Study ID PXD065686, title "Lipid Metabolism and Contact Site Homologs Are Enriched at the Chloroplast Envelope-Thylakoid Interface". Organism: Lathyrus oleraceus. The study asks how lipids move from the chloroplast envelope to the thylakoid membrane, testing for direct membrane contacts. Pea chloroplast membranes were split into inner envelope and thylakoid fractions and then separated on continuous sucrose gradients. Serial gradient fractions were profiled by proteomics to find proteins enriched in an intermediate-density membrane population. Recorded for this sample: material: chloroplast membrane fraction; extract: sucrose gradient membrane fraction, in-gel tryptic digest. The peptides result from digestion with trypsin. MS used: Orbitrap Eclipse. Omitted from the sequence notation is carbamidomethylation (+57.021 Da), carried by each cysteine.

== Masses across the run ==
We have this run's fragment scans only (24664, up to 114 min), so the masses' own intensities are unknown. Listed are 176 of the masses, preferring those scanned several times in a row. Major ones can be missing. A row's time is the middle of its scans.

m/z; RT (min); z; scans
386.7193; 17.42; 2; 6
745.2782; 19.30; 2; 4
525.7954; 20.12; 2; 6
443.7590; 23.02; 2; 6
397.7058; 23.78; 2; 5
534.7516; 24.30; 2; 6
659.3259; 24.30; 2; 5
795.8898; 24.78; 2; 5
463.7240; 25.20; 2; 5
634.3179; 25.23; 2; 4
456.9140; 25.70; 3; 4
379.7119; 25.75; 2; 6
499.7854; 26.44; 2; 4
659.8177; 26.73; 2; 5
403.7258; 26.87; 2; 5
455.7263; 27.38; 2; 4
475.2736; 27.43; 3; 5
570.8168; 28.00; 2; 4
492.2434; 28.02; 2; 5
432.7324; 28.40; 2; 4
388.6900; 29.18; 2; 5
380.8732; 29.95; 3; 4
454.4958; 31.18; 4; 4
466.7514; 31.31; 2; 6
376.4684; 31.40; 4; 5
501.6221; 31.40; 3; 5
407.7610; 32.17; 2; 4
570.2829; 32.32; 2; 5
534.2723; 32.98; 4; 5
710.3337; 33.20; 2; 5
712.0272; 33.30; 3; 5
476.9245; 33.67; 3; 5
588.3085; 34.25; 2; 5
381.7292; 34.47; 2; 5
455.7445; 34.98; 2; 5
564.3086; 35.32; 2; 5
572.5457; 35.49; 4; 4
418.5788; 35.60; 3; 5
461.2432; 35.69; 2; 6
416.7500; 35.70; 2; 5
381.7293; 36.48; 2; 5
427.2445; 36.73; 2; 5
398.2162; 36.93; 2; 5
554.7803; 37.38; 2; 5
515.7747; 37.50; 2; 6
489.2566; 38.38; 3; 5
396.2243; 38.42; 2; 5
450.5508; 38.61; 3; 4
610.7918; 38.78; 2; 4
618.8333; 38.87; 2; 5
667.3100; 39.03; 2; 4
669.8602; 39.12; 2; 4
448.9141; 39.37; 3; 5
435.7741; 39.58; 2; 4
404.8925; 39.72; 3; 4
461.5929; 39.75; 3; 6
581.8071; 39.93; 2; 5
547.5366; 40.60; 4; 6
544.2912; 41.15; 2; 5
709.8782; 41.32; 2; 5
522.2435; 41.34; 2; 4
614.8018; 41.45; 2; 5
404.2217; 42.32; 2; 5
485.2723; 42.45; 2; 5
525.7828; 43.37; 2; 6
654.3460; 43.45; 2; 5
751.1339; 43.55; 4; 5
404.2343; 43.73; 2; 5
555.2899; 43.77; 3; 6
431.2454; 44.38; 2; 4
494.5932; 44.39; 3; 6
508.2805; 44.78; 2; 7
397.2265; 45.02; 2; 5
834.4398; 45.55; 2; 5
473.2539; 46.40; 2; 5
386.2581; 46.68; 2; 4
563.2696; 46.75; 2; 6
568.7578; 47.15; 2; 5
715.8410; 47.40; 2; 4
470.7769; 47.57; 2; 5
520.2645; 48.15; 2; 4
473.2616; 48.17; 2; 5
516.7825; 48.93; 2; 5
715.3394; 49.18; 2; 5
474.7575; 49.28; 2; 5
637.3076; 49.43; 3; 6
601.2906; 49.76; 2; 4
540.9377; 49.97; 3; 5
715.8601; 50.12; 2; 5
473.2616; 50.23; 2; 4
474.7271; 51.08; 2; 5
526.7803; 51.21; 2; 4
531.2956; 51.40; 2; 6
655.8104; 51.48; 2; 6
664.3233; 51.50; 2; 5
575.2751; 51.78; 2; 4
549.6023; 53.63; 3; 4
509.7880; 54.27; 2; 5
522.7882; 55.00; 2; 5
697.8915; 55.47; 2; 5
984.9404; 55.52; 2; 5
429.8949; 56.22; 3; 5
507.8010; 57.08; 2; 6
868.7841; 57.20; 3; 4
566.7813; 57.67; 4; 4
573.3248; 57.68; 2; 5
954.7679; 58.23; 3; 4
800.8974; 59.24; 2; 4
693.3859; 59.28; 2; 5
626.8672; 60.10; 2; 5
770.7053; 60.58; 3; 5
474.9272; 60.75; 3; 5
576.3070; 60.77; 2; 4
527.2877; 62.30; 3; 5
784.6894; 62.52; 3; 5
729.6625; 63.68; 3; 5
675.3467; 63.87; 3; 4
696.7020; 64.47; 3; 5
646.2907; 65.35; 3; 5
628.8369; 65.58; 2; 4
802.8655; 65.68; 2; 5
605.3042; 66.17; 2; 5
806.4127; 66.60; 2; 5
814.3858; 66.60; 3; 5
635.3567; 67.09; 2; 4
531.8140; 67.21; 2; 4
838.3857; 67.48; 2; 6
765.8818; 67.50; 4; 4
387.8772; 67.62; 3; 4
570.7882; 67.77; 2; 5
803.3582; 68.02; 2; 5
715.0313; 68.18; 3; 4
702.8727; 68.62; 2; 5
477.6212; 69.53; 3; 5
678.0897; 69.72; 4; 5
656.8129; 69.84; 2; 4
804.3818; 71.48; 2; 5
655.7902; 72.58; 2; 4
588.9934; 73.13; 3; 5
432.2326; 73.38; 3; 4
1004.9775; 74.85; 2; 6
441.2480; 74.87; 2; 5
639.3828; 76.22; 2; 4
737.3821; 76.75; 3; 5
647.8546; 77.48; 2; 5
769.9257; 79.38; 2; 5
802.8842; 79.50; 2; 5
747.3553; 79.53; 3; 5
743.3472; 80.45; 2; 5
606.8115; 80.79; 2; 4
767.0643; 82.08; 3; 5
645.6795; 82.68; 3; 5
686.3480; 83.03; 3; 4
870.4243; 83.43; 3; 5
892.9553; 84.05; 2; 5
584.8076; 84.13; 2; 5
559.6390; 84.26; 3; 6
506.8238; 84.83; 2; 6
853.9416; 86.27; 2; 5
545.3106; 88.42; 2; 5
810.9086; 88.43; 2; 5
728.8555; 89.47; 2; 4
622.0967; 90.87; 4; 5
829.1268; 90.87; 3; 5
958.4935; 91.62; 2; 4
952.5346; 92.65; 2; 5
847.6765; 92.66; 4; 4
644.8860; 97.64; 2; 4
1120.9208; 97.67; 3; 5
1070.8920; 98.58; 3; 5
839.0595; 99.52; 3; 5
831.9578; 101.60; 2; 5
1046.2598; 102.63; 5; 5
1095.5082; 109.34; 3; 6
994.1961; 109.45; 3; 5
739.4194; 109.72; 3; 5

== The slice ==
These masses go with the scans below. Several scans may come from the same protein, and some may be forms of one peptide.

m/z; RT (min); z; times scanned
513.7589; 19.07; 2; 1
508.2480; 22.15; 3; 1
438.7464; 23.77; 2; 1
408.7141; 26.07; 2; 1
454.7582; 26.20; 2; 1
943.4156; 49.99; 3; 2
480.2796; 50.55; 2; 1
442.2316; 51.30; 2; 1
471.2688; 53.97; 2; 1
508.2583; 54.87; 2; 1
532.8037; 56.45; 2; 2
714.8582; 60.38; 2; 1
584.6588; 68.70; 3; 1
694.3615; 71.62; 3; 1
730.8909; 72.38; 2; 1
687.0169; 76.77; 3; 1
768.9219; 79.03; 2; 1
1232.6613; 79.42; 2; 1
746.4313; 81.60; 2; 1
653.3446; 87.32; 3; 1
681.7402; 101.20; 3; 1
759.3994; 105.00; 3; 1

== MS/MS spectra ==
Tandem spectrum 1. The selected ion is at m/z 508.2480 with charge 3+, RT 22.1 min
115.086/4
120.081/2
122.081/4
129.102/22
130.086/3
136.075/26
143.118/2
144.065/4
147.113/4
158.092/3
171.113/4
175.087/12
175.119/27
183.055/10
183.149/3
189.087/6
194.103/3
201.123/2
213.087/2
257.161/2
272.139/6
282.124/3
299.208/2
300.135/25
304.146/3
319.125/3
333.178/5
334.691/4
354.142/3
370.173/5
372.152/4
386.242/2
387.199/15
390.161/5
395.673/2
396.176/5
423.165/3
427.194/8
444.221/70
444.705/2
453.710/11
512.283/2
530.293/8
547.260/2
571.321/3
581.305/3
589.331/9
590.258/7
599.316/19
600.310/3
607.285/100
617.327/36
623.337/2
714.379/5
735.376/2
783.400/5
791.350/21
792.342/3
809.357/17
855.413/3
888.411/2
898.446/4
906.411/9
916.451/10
Likeliest peptide: none found

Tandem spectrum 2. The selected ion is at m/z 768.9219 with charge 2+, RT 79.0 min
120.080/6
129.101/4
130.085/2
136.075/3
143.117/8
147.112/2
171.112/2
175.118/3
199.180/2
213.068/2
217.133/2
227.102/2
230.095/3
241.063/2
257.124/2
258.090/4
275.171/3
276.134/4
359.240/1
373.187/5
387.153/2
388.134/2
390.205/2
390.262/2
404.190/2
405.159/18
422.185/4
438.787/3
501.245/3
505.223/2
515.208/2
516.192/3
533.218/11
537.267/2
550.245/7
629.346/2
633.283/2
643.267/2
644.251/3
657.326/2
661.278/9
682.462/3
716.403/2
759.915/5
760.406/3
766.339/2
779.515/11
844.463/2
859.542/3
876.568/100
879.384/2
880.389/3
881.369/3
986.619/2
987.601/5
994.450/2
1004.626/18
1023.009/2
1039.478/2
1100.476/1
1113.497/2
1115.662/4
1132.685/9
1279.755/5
Likeliest peptide: CPFQQPPPLILAR
Probability correct: 0.99
Fragment matches: 175.12 = y1, 359.24 = y3, 682.46 = y6, 779.52 = y7, 390.26 = y7^2, 876.57 = y8, 438.79 = y8^2, 1004.63 = y9, 1132.69 = y10, 1279.76 = y11, 258.09 = b2, 405.16 = b3, 533.22 = b4, 661.28 = b5, 859.54 = y8-17, 987.60 = y9-17, 1115.66 = y10-17, 387.15 = b3-18, 515.21 = b4-18, 516.19 = b4-17, 643.27 = b5-18, 644.25 = b5-17, 230.10 = a2, 505.22 = a4, 633.28 = a5, 759.92 = parent-18^2, 760.41 = parent-17^2, 257.12 = internal-QQ, 276.13 = internal-FQ, 373.19 = internal-PFQ, 404.19 = internal-FQQ, 501.25 = internal-PFQQ, 120.08 = F immonium

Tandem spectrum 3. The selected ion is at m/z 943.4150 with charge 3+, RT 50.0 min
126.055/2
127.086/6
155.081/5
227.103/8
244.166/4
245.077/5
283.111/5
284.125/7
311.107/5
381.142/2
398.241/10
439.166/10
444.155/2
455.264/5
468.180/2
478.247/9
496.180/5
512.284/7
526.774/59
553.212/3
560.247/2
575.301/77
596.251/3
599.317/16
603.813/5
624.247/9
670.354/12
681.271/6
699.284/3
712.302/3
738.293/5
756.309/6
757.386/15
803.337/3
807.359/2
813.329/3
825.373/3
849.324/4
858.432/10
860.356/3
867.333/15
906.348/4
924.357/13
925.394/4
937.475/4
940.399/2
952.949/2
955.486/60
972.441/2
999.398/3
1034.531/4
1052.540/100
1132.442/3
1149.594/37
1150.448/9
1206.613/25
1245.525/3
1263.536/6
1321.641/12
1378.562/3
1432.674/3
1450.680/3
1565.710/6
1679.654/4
Likeliest peptide: M[+15.9949]YQGGAGGEGPEIDEDGPPPTSASGGPGPK
Probability correct: 0.99
Fragment matches: 244.17 = y2, 398.24 = y4, 455.26 = y5, 512.28 = y6, 599.32 = y7, 670.35 = y8, 757.39 = y9, 858.43 = y10, 955.49 = y11, 478.25 = y11^2, 1052.54 = y12, 526.77 = y12^2, 1149.59 = y13, 575.30 = y13^2, 1206.61 = y14, 603.81 = y14^2, 1321.64 = y15, 1450.68 = y16, 1565.71 = y17, 952.95 = y20^2, 311.11 = b2, 439.17 = b3, 553.21 = b5, 624.25 = b6, 681.27 = b7, 738.29 = b8, 867.33 = b9, 924.36 = b10, 1150.45 = b12, 1263.54 = b13, 1378.56 = b14, 1679.65 = b17, 937.48 = y11-18, 1034.53 = y12-18, 1432.67 = y16-18, 560.25 = b6-64, 803.34 = b9-64, 849.32 = b9-18, 860.36 = b10-64, 906.35 = b10-18, 1132.44 = b12-18, 1245.53 = b13-18, 283.11 = a2, 596.25 = a6, 127.09 = internal-GP-28, 155.08 = internal-GP, 227.10 = internal-PE, 245.08 = internal-DE, 284.13 = internal-EGP, 699.28 = internal-PEIDED

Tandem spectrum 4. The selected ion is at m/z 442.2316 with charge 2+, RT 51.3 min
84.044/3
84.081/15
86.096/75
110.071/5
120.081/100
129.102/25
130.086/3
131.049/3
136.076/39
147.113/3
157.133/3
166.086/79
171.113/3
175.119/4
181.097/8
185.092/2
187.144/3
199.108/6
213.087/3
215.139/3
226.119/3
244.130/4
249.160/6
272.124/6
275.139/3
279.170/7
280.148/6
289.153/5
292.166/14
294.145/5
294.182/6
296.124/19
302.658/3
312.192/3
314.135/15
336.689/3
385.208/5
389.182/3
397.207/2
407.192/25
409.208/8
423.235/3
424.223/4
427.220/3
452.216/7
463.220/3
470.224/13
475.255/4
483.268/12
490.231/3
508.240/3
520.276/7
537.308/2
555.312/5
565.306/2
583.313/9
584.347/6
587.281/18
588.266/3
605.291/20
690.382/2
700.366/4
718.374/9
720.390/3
Likeliest peptide: YKDPTIF
Probability correct: 0.99
Fragment matches: 166.09 = y1, 279.17 = y2, 720.39 = y6, 292.17 = b2, 407.19 = b3, 605.29 = b5, 718.37 = b6, 275.14 = b2-17, 389.18 = b3-18, 587.28 = b5-18, 588.27 = b5-17, 294.15 = b5-18^2, 700.37 = b6-18, 690.38 = a6, 171.11 = internal-PT-28, 181.10 = internal-PT-18, 185.09 = internal-DP-28, 187.14 = internal-TI-28, 199.11 = internal-PT, 213.09 = internal-DP, 215.14 = internal-TI, 244.13 = internal-KD, 294.18 = internal-PTI-18, 296.12 = internal-DPT-18, 312.19 = internal-PTI, 314.14 = internal-DPT, 427.22 = internal-DPTI, 84.08 = K-17 immonium, 86.10 = L/I immonium, 120.08 = F immonium, 136.08 = Y immonium

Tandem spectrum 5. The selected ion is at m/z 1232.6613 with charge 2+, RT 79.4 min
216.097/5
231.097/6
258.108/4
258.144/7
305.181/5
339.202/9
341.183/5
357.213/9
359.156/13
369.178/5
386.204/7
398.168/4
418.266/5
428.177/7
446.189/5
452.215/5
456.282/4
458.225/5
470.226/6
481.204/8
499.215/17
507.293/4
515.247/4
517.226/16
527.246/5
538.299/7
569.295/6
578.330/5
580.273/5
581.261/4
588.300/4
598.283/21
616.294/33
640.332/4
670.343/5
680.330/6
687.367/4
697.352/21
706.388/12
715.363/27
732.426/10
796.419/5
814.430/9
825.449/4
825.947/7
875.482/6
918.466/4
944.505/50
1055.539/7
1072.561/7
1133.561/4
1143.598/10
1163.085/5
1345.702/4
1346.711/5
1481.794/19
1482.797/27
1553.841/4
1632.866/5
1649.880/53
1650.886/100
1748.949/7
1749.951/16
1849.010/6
Likeliest peptide: not identified
Several fragments fit a peptide of similar m/z: TEQSAVVVPAPLQAQPDSQVLSAK (2+, m/z 1232.16): 231.10 = b2, 305.18 = y3, 359.16 = b3, 418.27 = y4, 446.19 = b4, 517.23 = b5, 616.29 = b6, 715.36 = b7, 732.43 = y7, 814.43 = b8, 944.51 = y9, 1072.56 = y10, 1143.60 = y11, 1481.79 = y14, 1649.88 = y16, 1748.95 = y17

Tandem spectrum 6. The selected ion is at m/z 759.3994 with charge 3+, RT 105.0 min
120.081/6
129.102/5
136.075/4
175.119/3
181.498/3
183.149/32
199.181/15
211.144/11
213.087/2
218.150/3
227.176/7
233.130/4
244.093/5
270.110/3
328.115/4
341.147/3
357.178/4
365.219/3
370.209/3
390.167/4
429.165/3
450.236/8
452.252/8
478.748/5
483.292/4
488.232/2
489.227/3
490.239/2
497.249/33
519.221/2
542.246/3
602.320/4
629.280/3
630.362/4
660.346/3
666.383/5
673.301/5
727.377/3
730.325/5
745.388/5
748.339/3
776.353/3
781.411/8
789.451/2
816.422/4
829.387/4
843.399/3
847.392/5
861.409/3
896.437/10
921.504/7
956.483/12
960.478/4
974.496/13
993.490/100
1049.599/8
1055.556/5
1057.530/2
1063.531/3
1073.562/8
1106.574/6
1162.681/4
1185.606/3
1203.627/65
Likeliest peptide: LLGGAAFDATGVPLPDDTLSFAK
Probability correct: 0.99
Fragment matches: 218.15 = y2, 365.22 = y3, 452.25 = y4, 666.38 = y6, 781.41 = y7, 896.44 = y8, 993.49 = y9, 497.25 = y9^2, 1106.57 = y10, 1203.63 = y11, 602.32 = y11^2, 227.18 = b2, 483.29 = b6, 630.36 = b7, 745.39 = b8, 816.42 = b9, 974.50 = b11, 1073.56 = b12, 129.10 = y1-18, 1185.61 = y11-18, 727.38 = b8-18, 956.48 = b11-18, 1055.56 = b12-18, 199.18 = a2, 183.15 = internal-PL-28, 211.14 = internal-PL, 213.09 = internal-PD, 328.12 = internal-PDD, 429.17 = internal-PDDT, 542.25 = internal-PDDTL, 629.28 = internal-PDDTLS, 120.08 = F immonium

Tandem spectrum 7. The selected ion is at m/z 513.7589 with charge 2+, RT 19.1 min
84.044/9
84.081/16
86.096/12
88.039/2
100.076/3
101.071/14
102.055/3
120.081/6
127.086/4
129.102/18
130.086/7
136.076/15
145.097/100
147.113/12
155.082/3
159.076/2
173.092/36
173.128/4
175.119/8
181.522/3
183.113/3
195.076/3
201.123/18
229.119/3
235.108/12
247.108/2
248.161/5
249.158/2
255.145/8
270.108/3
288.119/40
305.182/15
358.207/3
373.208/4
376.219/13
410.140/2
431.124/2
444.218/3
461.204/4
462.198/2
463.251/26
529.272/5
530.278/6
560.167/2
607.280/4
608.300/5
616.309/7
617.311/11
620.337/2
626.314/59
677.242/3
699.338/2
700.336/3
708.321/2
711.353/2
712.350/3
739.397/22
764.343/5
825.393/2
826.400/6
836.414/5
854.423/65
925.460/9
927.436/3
Likeliest peptide: TADIYSAGTK
Probability correct: 0.99
Fragment matches: 147.11 = y1, 248.16 = y2, 305.18 = y3, 376.22 = y4, 463.25 = y5, 626.31 = y6, 739.40 = y7, 854.42 = y8, 925.46 = y9, 173.09 = b2, 288.12 = b3, 129.10 = y1-18, 130.09 = y1-17, 358.21 = y4-18, 608.30 = y6-18, 836.41 = y8-18, 155.08 = b2-18, 270.11 = b3-18, 145.10 = a2, 159.08 = internal-SA, 201.12 = internal-DI-28, 229.12 = internal-DI, 84.08 = K-17 immonium, 86.10 = L/I immonium, 88.04 = D immonium, 136.08 = Y immonium

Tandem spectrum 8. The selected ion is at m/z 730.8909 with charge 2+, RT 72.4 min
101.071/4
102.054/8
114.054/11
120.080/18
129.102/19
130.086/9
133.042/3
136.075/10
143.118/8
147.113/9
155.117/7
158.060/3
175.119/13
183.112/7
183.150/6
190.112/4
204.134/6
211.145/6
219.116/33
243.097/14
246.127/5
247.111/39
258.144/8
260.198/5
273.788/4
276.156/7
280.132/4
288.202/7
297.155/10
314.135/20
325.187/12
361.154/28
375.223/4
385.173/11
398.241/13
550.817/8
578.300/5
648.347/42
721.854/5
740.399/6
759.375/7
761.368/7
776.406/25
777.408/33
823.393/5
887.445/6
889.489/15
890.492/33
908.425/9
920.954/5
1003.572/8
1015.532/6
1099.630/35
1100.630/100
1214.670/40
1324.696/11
Likeliest peptide: M[+15.9949]VNPLLQPAAFSR selected as M+1
Probability correct: 0.99
Fragment matches: 175.12 = y1, 648.35 = y6, 776.41 = y7, 889.49 = y8, 1099.63 = y10, 247.11 = b2, 361.15 = b3, 759.38 = y7-17, 183.11 = b2-64, 297.16 = b3-64, 219.12 = a2, 325.19 = internal-NPL, 101.07 = Q immonium, 120.08 = F immonium, 777.41 = y7 isotope, 890.49 = y8 isotope, 1100.63 = y10 isotope

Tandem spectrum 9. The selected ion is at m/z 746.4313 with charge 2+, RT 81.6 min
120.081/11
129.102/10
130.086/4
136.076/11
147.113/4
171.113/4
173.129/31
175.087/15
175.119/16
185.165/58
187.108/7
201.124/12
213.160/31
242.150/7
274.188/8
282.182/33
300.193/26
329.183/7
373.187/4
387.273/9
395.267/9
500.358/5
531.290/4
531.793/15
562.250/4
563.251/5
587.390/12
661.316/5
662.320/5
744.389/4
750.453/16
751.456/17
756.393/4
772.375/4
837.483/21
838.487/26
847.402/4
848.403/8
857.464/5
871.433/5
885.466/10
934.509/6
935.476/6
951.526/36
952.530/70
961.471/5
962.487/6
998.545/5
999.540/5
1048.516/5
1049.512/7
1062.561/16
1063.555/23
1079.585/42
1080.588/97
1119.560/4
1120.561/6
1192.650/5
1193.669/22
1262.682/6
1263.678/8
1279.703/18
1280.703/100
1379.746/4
Likeliest peptide: IVSIQNSYSLLVR
Probability correct: 0.99
Fragment matches: 175.12 = y1, 274.19 = y2, 387.27 = y3, 500.36 = y4, 587.39 = y5, 750.45 = y6, 837.48 = y7, 951.53 = y8, 1079.59 = y9, 1279.70 = y11, 213.16 = b2, 300.19 = b3, 1062.56 = y9-17, 531.29 = y9-18^2, 1262.68 = y11-17, 282.18 = b3-18, 395.27 = b4-18, 185.17 = a2, 173.13 = internal-SI-28, 187.11 = internal-VS, 201.12 = internal-SI, 242.15 = internal-IQ, 329.18 = internal-SIQ, 136.08 = Y immonium, 1263.68 = y11-17 isotope

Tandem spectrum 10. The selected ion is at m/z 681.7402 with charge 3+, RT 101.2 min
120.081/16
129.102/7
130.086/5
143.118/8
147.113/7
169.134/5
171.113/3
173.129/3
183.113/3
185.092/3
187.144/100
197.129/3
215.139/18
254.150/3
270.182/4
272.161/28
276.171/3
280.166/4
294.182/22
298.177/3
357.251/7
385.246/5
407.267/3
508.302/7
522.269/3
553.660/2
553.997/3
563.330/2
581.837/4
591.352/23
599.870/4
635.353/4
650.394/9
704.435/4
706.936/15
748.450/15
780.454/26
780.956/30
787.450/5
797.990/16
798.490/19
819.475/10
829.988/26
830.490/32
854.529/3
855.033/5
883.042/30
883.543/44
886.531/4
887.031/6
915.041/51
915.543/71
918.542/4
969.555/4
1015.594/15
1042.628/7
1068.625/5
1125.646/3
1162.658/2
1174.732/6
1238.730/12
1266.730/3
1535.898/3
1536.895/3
Likeliest peptide: TLGLVM[+15.9949]LTRPQILPSIFK
Probability correct: 0.99
Fragment matches: 147.11 = y1, 294.18 = y2, 407.27 = y3, 591.35 = y5, 704.44 = y6, 1042.63 = y9, 599.87 = y10^2, 650.39 = y11^2, 706.94 = y12^2, 780.45 = y13^2, 829.99 = y14^2, 886.53 = y15^2, 915.04 = y16^2, 215.14 = b2, 272.16 = b3, 385.25 = b4, 129.10 = y1-18, 130.09 = y1-17, 276.17 = y2-18, 748.45 = y13-64^2, 797.99 = y14-64^2, 854.53 = y15-64^2, 883.04 = y16-64^2, 197.13 = b2-18, 254.15 = b3-18, 187.14 = a2, 357.25 = a4, 143.12 = internal-LG-28, 171.11 = internal-LG, 185.09 = internal-PS, 270.18 = internal-GLV, 280.17 = internal-LPS-18, 298.18 = internal-LPS, 120.08 = F immonium, 780.96 = y13^2 isotope, 798.49 = y14-64^2 isotope, 830.49 = y14^2 isotope, 855.03 = y15-64^2 isotope, 883.54 = y16-64^2 isotope, 887.03 = y15^2 isotope, 915.54 = y16^2 isotope

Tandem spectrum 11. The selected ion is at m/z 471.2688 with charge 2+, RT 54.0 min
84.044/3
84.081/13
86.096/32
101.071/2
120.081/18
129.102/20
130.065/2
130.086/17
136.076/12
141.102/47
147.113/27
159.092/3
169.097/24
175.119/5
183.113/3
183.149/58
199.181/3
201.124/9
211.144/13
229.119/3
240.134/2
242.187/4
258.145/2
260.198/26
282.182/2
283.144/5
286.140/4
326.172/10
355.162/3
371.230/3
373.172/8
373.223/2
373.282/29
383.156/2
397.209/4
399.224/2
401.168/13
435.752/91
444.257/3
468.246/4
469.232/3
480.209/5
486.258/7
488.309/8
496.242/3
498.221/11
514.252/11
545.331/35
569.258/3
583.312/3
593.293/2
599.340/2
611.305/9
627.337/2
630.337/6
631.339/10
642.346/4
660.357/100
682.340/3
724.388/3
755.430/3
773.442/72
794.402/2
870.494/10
Likeliest peptide: TPSGEPLLK
Probability correct: 0.35
Not ruled out: APVGRWQK (confidence 0.10); something else (confidence 0.55)
Another sequence also explains some of the peaks.
Fragment matches under the best match: 147.11 = y1, 260.20 = y2, 373.28 = y3, 286.14 = b3, 569.26 = b6, 682.34 = b7, 129.10 = y1-18, 130.09 = y1-17, 242.19 = y2-18, 258.15 = a3, 84.04 = E-18 immonium, 84.08 = K-17 immonium, 86.10 = L/I immonium

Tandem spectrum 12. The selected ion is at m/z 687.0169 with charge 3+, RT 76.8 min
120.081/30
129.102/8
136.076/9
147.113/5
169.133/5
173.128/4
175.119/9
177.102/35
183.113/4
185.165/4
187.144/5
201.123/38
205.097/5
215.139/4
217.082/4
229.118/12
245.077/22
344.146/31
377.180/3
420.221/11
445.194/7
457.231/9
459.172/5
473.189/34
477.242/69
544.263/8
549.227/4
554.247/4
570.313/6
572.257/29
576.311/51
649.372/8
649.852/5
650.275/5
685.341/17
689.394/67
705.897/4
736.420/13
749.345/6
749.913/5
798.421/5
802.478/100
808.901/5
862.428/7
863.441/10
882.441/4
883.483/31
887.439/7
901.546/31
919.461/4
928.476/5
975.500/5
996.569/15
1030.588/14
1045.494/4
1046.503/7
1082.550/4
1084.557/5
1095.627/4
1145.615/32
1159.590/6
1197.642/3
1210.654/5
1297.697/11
Likeliest peptide: GFENNSLSDVIFSSSTVKK
Probability correct: 0.99
Fragment matches: 147.11 = y1, 736.42 = y7, 883.48 = y8, 996.57 = y9, 1095.63 = y10, 1210.65 = y11, 1297.70 = y12, 705.90 = y13^2, 863.44 = y16^2, 205.10 = b2, 129.10 = y1-18, 919.46 = y17-17^2, 177.10 = a2, 120.08 = F immonium
Probable co-eluting peptide: DIDEVILVGGSTR (2+, m/z 687.37): 175.12 = y1, 229.12 = b2, 344.15 = b3, 420.22 = y4, 473.19 = b4, 477.24 = y5, 572.26 = b5, 576.31 = y6, 685.34 = b6, 689.39 = y7, 798.42 = b7, 802.48 = y8, 901.55 = y9, 1030.59 = y10, 1145.62 = y11

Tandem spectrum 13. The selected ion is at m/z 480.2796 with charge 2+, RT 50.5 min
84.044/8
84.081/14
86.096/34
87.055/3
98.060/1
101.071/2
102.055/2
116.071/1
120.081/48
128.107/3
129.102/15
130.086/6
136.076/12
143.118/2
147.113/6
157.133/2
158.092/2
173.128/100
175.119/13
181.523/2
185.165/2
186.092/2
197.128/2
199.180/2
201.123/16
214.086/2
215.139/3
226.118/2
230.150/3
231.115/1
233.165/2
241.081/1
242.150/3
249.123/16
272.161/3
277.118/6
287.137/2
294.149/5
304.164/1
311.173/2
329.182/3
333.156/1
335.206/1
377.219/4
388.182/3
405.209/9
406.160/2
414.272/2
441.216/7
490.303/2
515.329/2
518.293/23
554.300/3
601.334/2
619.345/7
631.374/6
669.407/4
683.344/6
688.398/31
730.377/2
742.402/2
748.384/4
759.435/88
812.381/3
Likeliest peptide: SIAGIITER
Probability correct: 0.99
Fragment matches: 175.12 = y1, 304.16 = y2, 405.21 = y3, 518.29 = y4, 631.37 = y5, 688.40 = y6, 759.44 = y7, 201.12 = b2, 272.16 = b3, 329.18 = b4, 158.09 = y1-17, 287.14 = y2-17, 388.18 = y3-17, 311.17 = b4-18, 173.13 = a2, 197.13 = internal-IT-18, 215.14 = internal-IT, 242.15 = internal-IAG, 84.04 = E-18 immonium, 86.10 = L/I immonium, 102.06 = E immonium

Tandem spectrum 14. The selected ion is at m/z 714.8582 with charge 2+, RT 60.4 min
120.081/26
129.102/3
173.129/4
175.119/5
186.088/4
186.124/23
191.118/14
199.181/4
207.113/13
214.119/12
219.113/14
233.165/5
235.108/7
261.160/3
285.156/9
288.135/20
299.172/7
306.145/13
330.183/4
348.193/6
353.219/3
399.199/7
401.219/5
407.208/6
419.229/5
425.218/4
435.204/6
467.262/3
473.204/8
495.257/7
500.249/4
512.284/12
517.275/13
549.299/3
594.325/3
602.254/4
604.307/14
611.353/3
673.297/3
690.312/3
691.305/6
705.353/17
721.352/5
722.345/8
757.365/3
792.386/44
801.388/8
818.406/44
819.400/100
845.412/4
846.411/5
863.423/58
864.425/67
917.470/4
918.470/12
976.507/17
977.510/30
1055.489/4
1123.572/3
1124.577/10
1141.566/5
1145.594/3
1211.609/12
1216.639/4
Likeliest peptide: FASFLASTSPSASR
Probability correct: 0.99
Fragment matches: 175.12 = y1, 517.28 = y5, 604.31 = y6, 705.35 = y7, 792.39 = y8, 863.42 = y9, 976.51 = y10, 1123.57 = y11, 219.11 = b2, 306.15 = b3, 500.25 = y5-17, 845.41 = y9-18, 288.14 = b3-18, 435.20 = b4-18, 191.12 = a2, 330.18 = internal-SFL-18, 348.19 = internal-SFL, 419.23 = internal-ASFL, 120.08 = F immonium
Probable co-eluting peptide: NVANLVPPYDQAK (2+, m/z 714.88): 214.12 = b2, 285.16 = b3, 399.20 = b4, 512.28 = b5, 611.35 = b6, 721.35 = y6, 818.41 = y7, 917.47 = y8, 1211.61 = b11

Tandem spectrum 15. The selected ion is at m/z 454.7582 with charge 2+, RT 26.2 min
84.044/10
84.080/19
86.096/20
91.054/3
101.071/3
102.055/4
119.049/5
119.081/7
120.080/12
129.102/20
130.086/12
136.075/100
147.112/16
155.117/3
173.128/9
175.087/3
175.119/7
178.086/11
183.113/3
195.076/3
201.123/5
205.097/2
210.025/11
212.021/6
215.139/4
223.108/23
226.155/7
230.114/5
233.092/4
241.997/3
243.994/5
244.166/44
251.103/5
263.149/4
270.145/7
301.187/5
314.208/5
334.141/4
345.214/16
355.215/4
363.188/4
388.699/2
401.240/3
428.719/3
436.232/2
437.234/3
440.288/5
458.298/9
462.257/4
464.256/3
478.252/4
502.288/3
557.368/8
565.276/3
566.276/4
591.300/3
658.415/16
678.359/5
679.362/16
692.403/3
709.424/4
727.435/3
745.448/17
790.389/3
Likeliest peptide: YSTVITPK
Probability correct: 0.99
Fragment matches: 147.11 = y1, 244.17 = y2, 345.21 = y3, 458.30 = y4, 557.37 = y5, 658.42 = y6, 745.45 = y7, 251.10 = b2, 129.10 = y1-18, 130.09 = y1-17, 226.16 = y2-18, 440.29 = y4-18, 727.44 = y7-18, 233.09 = b2-18, 334.14 = b3-18, 223.11 = a2, 173.13 = internal-TV-28, 183.11 = internal-TV-18, 201.12 = internal-TV, 215.14 = internal-IT, 314.21 = internal-TVI, 401.24 = internal-STVI, 84.08 = K-17 immonium, 86.10 = L/I immonium, 136.08 = Y immonium

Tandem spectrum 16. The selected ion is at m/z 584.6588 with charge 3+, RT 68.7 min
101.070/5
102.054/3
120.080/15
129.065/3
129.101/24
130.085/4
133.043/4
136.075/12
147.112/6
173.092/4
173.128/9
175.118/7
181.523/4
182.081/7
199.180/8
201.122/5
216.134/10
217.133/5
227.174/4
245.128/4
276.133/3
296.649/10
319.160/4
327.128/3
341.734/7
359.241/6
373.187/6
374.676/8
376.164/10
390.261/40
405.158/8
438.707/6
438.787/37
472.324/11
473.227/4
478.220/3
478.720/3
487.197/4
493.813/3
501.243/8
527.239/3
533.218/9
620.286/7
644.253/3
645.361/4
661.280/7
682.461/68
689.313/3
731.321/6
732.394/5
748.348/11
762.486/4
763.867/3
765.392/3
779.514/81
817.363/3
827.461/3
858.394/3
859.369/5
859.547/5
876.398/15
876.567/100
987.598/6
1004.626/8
Relative to scan 2, the neutral mass is about 215.13 Da heavier. Recurring here: that scan's y1, y3, y6, y7, y7^2, y8, y8^2 and y9. Moved by the same mass: scan 2's b3 to 620.29 (b5 here), b4 to 748.35 (b6 here), b5 to 876.40 (b7 here).
Likeliest peptide: SKCPFQQPPPLILAR
Probability correct: 0.99
Fragment matches: 175.12 = y1, 359.24 = y3, 472.32 = y4, 682.46 = y6, 341.73 = y6^2, 779.51 = y7, 390.26 = y7^2, 876.57 = y8, 438.79 = y8^2, 1004.63 = y9, 216.13 = b2, 376.16 = b3, 620.29 = b5, 748.35 = b6, 374.68 = b6^2, 876.40 = b7, 438.71 = b7^2, 762.49 = y7-17, 859.55 = y8-17, 987.60 = y9-17, 731.32 = b6-17, 858.39 = b7-18, 859.37 = b7-17, 478.72 = b8-17^2, 199.18 = internal-LI-28, 217.13 = internal-PF-28, 227.17 = internal-LI, 245.13 = internal-PF, 276.13 = internal-FQ, 373.19 = internal-PFQ, 405.16 = internal-CPF, 501.24 = internal-PFQQ, 533.22 = internal-CPFQ, 101.07 = Q immonium, 120.08 = F immonium, 133.04 = C(cam) immonium

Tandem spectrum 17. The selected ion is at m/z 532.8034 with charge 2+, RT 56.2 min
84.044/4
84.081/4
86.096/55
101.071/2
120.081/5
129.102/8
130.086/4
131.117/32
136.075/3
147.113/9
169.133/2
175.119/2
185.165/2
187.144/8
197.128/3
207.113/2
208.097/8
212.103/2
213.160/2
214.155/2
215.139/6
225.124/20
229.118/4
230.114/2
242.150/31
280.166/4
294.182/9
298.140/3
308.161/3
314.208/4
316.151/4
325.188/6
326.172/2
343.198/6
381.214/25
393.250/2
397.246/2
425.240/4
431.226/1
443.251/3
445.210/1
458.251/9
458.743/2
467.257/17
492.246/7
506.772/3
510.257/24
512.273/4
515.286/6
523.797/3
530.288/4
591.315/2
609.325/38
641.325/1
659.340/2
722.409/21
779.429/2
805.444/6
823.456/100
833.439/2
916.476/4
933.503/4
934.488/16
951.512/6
Likeliest peptide: LQTIVESFK
Probability correct: 0.99
Fragment matches: 147.11 = y1, 294.18 = y2, 381.21 = y3, 510.26 = y4, 609.33 = y5, 722.41 = y6, 823.46 = y7, 951.51 = y8, 242.15 = b2, 343.20 = b3, 129.10 = y1-18, 130.09 = y1-17, 492.25 = y4-18, 591.32 = y5-18, 805.44 = y7-18, 933.50 = y8-18, 934.49 = y8-17, 467.26 = y8-18^2, 225.12 = b2-17, 325.19 = b3-18, 326.17 = b3-17, 214.16 = a2, 523.80 = parent-18^2, 185.17 = internal-IV-28, 187.14 = internal-TI-28, 197.13 = internal-TI-18, 212.10 = internal-QT-18, 213.16 = internal-IV, 215.14 = internal-TI, 229.12 = internal-VE, 230.11 = internal-QT, 298.14 = internal-VES-18, 314.21 = internal-TIV, 316.15 = internal-VES, 443.25 = internal-TIVE, 84.04 = E-18 immonium, 84.08 = K-17 immonium, 86.10 = L/I immonium, 101.07 = Q immonium, 120.08 = F immonium

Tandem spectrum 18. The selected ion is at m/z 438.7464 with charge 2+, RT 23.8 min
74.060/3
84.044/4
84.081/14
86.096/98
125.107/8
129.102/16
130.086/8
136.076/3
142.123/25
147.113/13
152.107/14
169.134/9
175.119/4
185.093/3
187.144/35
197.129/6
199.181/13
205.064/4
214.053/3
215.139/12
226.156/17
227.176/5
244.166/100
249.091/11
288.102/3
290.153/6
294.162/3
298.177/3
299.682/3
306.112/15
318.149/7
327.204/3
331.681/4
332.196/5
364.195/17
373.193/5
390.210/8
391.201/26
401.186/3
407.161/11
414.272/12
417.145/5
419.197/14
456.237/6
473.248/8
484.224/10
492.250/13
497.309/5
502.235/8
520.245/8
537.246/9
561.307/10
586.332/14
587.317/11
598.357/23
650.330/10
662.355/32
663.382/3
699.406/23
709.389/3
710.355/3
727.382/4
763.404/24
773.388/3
Likeliest peptide: LTTM[+15.9949]GIPK
Probability correct: 0.99
Fragment matches: 147.11 = y1, 244.17 = y2, 414.27 = y4, 561.31 = y5, 662.36 = y6, 331.68 = y6^2, 763.40 = y7, 215.14 = b2, 520.25 = b5, 129.10 = y1-18, 130.09 = y1-17, 226.16 = y2-18, 497.31 = y5-64, 598.36 = y6-64, 299.68 = y6-64^2, 699.41 = y7-64, 197.13 = b2-18, 298.18 = b3-18, 502.24 = b5-18, 187.14 = a2, 492.25 = a5, 205.06 = internal-M[+15.9949]G, 249.09 = internal-TM[+15.9949], 288.10 = internal-TM[+15.9949]G-18, 306.11 = internal-TM[+15.9949]G, 318.15 = internal-M[+15.9949]GI, 407.16 = internal-TTM[+15.9949]G, 419.20 = internal-TM[+15.9949]GI, 74.06 = T immonium, 84.08 = K-17 immonium, 86.10 = L/I immonium

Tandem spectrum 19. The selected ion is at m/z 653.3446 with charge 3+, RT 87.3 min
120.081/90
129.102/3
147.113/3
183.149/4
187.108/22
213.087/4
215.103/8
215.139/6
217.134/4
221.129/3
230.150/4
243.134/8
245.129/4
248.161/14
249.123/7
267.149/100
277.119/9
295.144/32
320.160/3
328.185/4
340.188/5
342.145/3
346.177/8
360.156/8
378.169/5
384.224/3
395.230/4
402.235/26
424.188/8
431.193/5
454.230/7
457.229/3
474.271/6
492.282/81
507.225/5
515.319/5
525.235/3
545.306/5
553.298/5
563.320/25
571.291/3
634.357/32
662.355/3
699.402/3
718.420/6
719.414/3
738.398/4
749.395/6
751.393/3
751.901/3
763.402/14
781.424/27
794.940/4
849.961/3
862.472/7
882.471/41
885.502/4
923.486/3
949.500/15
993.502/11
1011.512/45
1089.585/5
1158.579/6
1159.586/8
Likeliest peptide: DVIEPLENVSVTM[+15.9949]IPTGK
Probability correct: 0.90
Fragment matches: 147.11 = y1, 402.24 = y4, 515.32 = y5, 662.36 = y6, 763.40 = y7, 862.47 = y8, 949.50 = y9, 751.39 = y14^2, 215.10 = b2, 328.19 = b3, 457.23 = b4, 129.10 = y1-18, 384.22 = y4-18, 699.40 = y7-64, 885.50 = y9-64, 187.11 = a2
Probable co-eluting peptide: FFETFAAPFTK (2+, m/z 653.33): 248.16 = y2, 295.14 = b2, 395.23 = y3, 424.19 = b3, 492.28 = y4, 525.24 = b4, 563.32 = y5, 634.36 = y6, 781.42 = y7, 882.47 = y8, 1011.51 = y9, 1158.58 = y10

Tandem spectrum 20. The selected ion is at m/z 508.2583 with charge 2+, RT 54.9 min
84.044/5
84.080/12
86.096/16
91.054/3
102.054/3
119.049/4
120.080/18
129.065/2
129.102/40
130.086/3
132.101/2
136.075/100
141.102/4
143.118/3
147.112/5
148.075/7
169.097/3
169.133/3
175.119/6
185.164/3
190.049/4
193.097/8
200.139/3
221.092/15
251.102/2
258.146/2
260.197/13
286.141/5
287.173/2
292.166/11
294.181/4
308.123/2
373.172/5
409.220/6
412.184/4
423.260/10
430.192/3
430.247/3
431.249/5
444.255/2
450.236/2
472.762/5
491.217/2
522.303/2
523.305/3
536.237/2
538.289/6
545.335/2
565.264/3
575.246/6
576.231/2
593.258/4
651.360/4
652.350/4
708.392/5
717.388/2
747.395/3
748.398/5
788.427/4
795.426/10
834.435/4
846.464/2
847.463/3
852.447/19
Likeliest peptide: YGSGLDYKL
Probability correct: 0.99
Fragment matches: 132.10 = y1, 260.20 = y2, 423.26 = y3, 538.29 = y4, 708.39 = y6, 795.43 = y7, 852.45 = y8, 221.09 = b2, 308.12 = b3, 593.26 = b6, 834.44 = y8-18, 575.25 = b6-18, 193.10 = a2, 565.26 = a6, 258.15 = internal-SGL, 286.14 = internal-GLD, 292.17 = internal-YK, 373.17 = internal-SGLD, 84.08 = K-17 immonium, 86.10 = L/I immonium, 136.08 = Y immonium

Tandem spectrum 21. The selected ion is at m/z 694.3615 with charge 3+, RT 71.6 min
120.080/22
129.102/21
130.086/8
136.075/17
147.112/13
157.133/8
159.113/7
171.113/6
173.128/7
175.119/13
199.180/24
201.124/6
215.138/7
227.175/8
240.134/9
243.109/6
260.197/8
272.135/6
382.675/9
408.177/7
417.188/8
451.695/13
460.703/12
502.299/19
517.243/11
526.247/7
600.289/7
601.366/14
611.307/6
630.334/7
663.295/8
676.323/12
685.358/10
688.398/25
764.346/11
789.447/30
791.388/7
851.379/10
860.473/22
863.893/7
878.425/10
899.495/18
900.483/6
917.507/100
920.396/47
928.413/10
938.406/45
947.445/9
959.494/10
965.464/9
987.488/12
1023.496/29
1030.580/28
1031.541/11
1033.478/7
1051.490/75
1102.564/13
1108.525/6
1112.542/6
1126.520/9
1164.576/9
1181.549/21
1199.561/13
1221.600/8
Likeliest peptide: DRPFM[+15.9949]TSSIIGATSVNQLK
Probability correct: 0.99
Fragment matches: 147.11 = y1, 260.20 = y2, 502.30 = y4, 601.37 = y5, 688.40 = y6, 789.45 = y7, 860.47 = y8, 917.51 = y9, 1030.58 = y10, 272.14 = b2, 663.30 = b5, 764.35 = b6, 382.68 = b6^2, 851.38 = b7, 938.41 = b8, 1051.49 = b9, 526.25 = b9^2, 1164.58 = b10, 1221.60 = b11, 611.31 = b11^2, 129.10 = y1-18, 130.09 = y1-17, 899.50 = y9-18, 900.48 = y9-17, 417.19 = b7-18^2, 920.40 = b8-18, 460.70 = b8-18^2, 987.49 = b9-64, 1033.48 = b9-18, 517.24 = b9-18^2, 1023.50 = a9, 171.11 = internal-IG, 173.13 = internal-SI-28, 199.18 = internal-II-28, 201.12 = internal-SI, 227.18 = internal-II, 243.11 = internal-NQ, 120.08 = F immonium

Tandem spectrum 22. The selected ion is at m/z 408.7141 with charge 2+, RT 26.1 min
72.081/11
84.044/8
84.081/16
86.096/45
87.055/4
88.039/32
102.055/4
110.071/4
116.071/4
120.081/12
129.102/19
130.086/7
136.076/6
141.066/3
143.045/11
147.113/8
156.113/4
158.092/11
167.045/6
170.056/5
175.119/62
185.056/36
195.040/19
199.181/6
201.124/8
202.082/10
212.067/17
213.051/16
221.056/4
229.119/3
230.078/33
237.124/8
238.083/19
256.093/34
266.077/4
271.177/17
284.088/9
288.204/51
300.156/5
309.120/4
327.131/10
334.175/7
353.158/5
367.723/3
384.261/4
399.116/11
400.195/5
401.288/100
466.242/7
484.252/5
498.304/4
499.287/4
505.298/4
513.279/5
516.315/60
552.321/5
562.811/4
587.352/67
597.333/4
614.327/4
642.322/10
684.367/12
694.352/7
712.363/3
Likeliest peptide: DNADILR
Probability correct: 0.99
Fragment matches: 175.12 = y1, 288.20 = y2, 401.29 = y3, 516.32 = y4, 587.35 = y5, 230.08 = b2, 158.09 = y1-17, 271.18 = y2-17, 384.26 = y3-17, 498.30 = y4-18, 499.29 = y4-17, 684.37 = y6-17, 212.07 = b2-18, 213.05 = b2-17, 284.09 = b3-17, 399.12 = b4-17, 88.04 = a1, 202.08 = a2, 201.12 = internal-DI-28, 229.12 = internal-DI, 300.16 = internal-ADI, 86.10 = L/I immonium, 87.06 = N immonium

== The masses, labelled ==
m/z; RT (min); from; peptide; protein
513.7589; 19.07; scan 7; TADIYSAGTK; 3-isopropylmalate dehydrogenase (A0A9D5AM99)
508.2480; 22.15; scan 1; not assigned; -
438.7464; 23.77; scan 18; LTTM[+15.9949]GIPK; Uncharacterized protein (A0A9D5BQ75)
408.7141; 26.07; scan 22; DNADILR; NADP-dependent oxidoreductase domain-containing protein (A0A9D4W998)
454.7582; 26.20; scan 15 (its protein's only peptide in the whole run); YSTVITPK; Mitochondrial pyruvate carrier (A0A9D5BP28) (rests on one peptide)
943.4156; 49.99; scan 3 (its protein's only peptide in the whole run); M[+15.9949]YQGGAGGEGPEIDEDGPPPTSASGGPGPK; 70-kilodalton heat shock protein (A0A9D5B0W0) (rests on one peptide)
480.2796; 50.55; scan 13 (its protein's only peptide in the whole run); SIAGIITER; CBS domain-containing protein cbsx3 (A0A9D5B9J6) (rests on one peptide)
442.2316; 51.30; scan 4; YKDPTIF; NADP-dependent oxidoreductase domain-containing protein (A0A9D4W998)
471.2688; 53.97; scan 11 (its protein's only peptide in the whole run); TPSGEPLLK (only a guess); TF-B3 domain-containing protein (A0A9D4W0G9), if the peptide is right (rests on one peptide)
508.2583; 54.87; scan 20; YGSGLDYKL; Lycopene beta-cyclase (A0A9D4XF07)
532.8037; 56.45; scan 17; LQTIVESFK; PsbP C-terminal domain-containing protein (A0A9D4Y203)
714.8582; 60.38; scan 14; FASFLASTSPSASR; Small multi-drug export (A0A9D4YIX2)
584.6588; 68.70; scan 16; SKCPFQQPPPLILAR; Uncharacterized protein (A0A9D5BQ75)
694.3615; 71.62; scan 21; DRPFM[+15.9949]TSSIIGATSVNQLK; NADP-dependent oxidoreductase domain-containing protein (A0A9D4W998)
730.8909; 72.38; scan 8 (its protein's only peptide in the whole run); M[+15.9949]VNPLLQPAAFSR selected as M+1; CBS domain-containing protein cbsx3 (A0A9D5B9J6) (rests on one peptide)
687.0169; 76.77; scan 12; GFENNSLSDVIFSSSTVKK; Lycopene beta-cyclase (A0A9D4XF07)
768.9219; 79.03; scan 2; CPFQQPPPLILAR; Uncharacterized protein (A0A9D5BQ75)
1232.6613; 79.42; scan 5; not assigned; -
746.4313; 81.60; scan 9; IVSIQNSYSLLVR; NADP-dependent oxidoreductase domain-containing protein (A0A9D4W998)
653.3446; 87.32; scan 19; DVIEPLENVSVTM[+15.9949]IPTGK; PsbP C-terminal domain-containing protein (A0A9D4Y203)
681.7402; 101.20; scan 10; TLGLVM[+15.9949]LTRPQILPSIFK; Lycopene beta-cyclase (A0A9D4XF07)
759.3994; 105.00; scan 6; LLGGAAFDATGVPLPDDTLSFAK; 3-isopropylmalate dehydrogenase (A0A9D5AM99)

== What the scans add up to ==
- Scans 2, 16 and 18: 3 peptides of Uncharacterized protein (KIW84_015404, A0A9D5BQ75). These scans cover residues 67-74 and 79-93 of its 148 residues.
- Scans 4, 9, 21 and 22: 4 peptides of NADP-dependent oxidoreductase domain-containing protein (KIW84_063352, A0A9D4W998). These scans cover residues 159-165, 262-274, 365-383 and 411-417 of its 417 residues.
- Scans 6 and 7: 2 peptides of 3-isopropylmalate dehydrogenase (KIW84_058357, A0A9D5AM99). These scans cover residues 83-105 and 374-383 of its 408 residues.
- Scans 8 and 13: 2 peptides of CBS domain-containing protein cbsx3 (KIW84_021576, A0A9D5B9J6). These scans cover residues 25-37 and 105-113 of its 205 residues.
- Scans 10, 12 and 20: 3 peptides of Lycopene beta-cyclase (KIW84_043374, A0A9D4XF07). These scans cover residues 292-310, 511-528 and 583-591 of its 591 residues.
- Scans 17 and 19: 2 peptides of PsbP C-terminal domain-containing protein (KIW84_035609, A0A9D4Y203). These scans cover residues 121-138 and 227-235 of its 239 residues.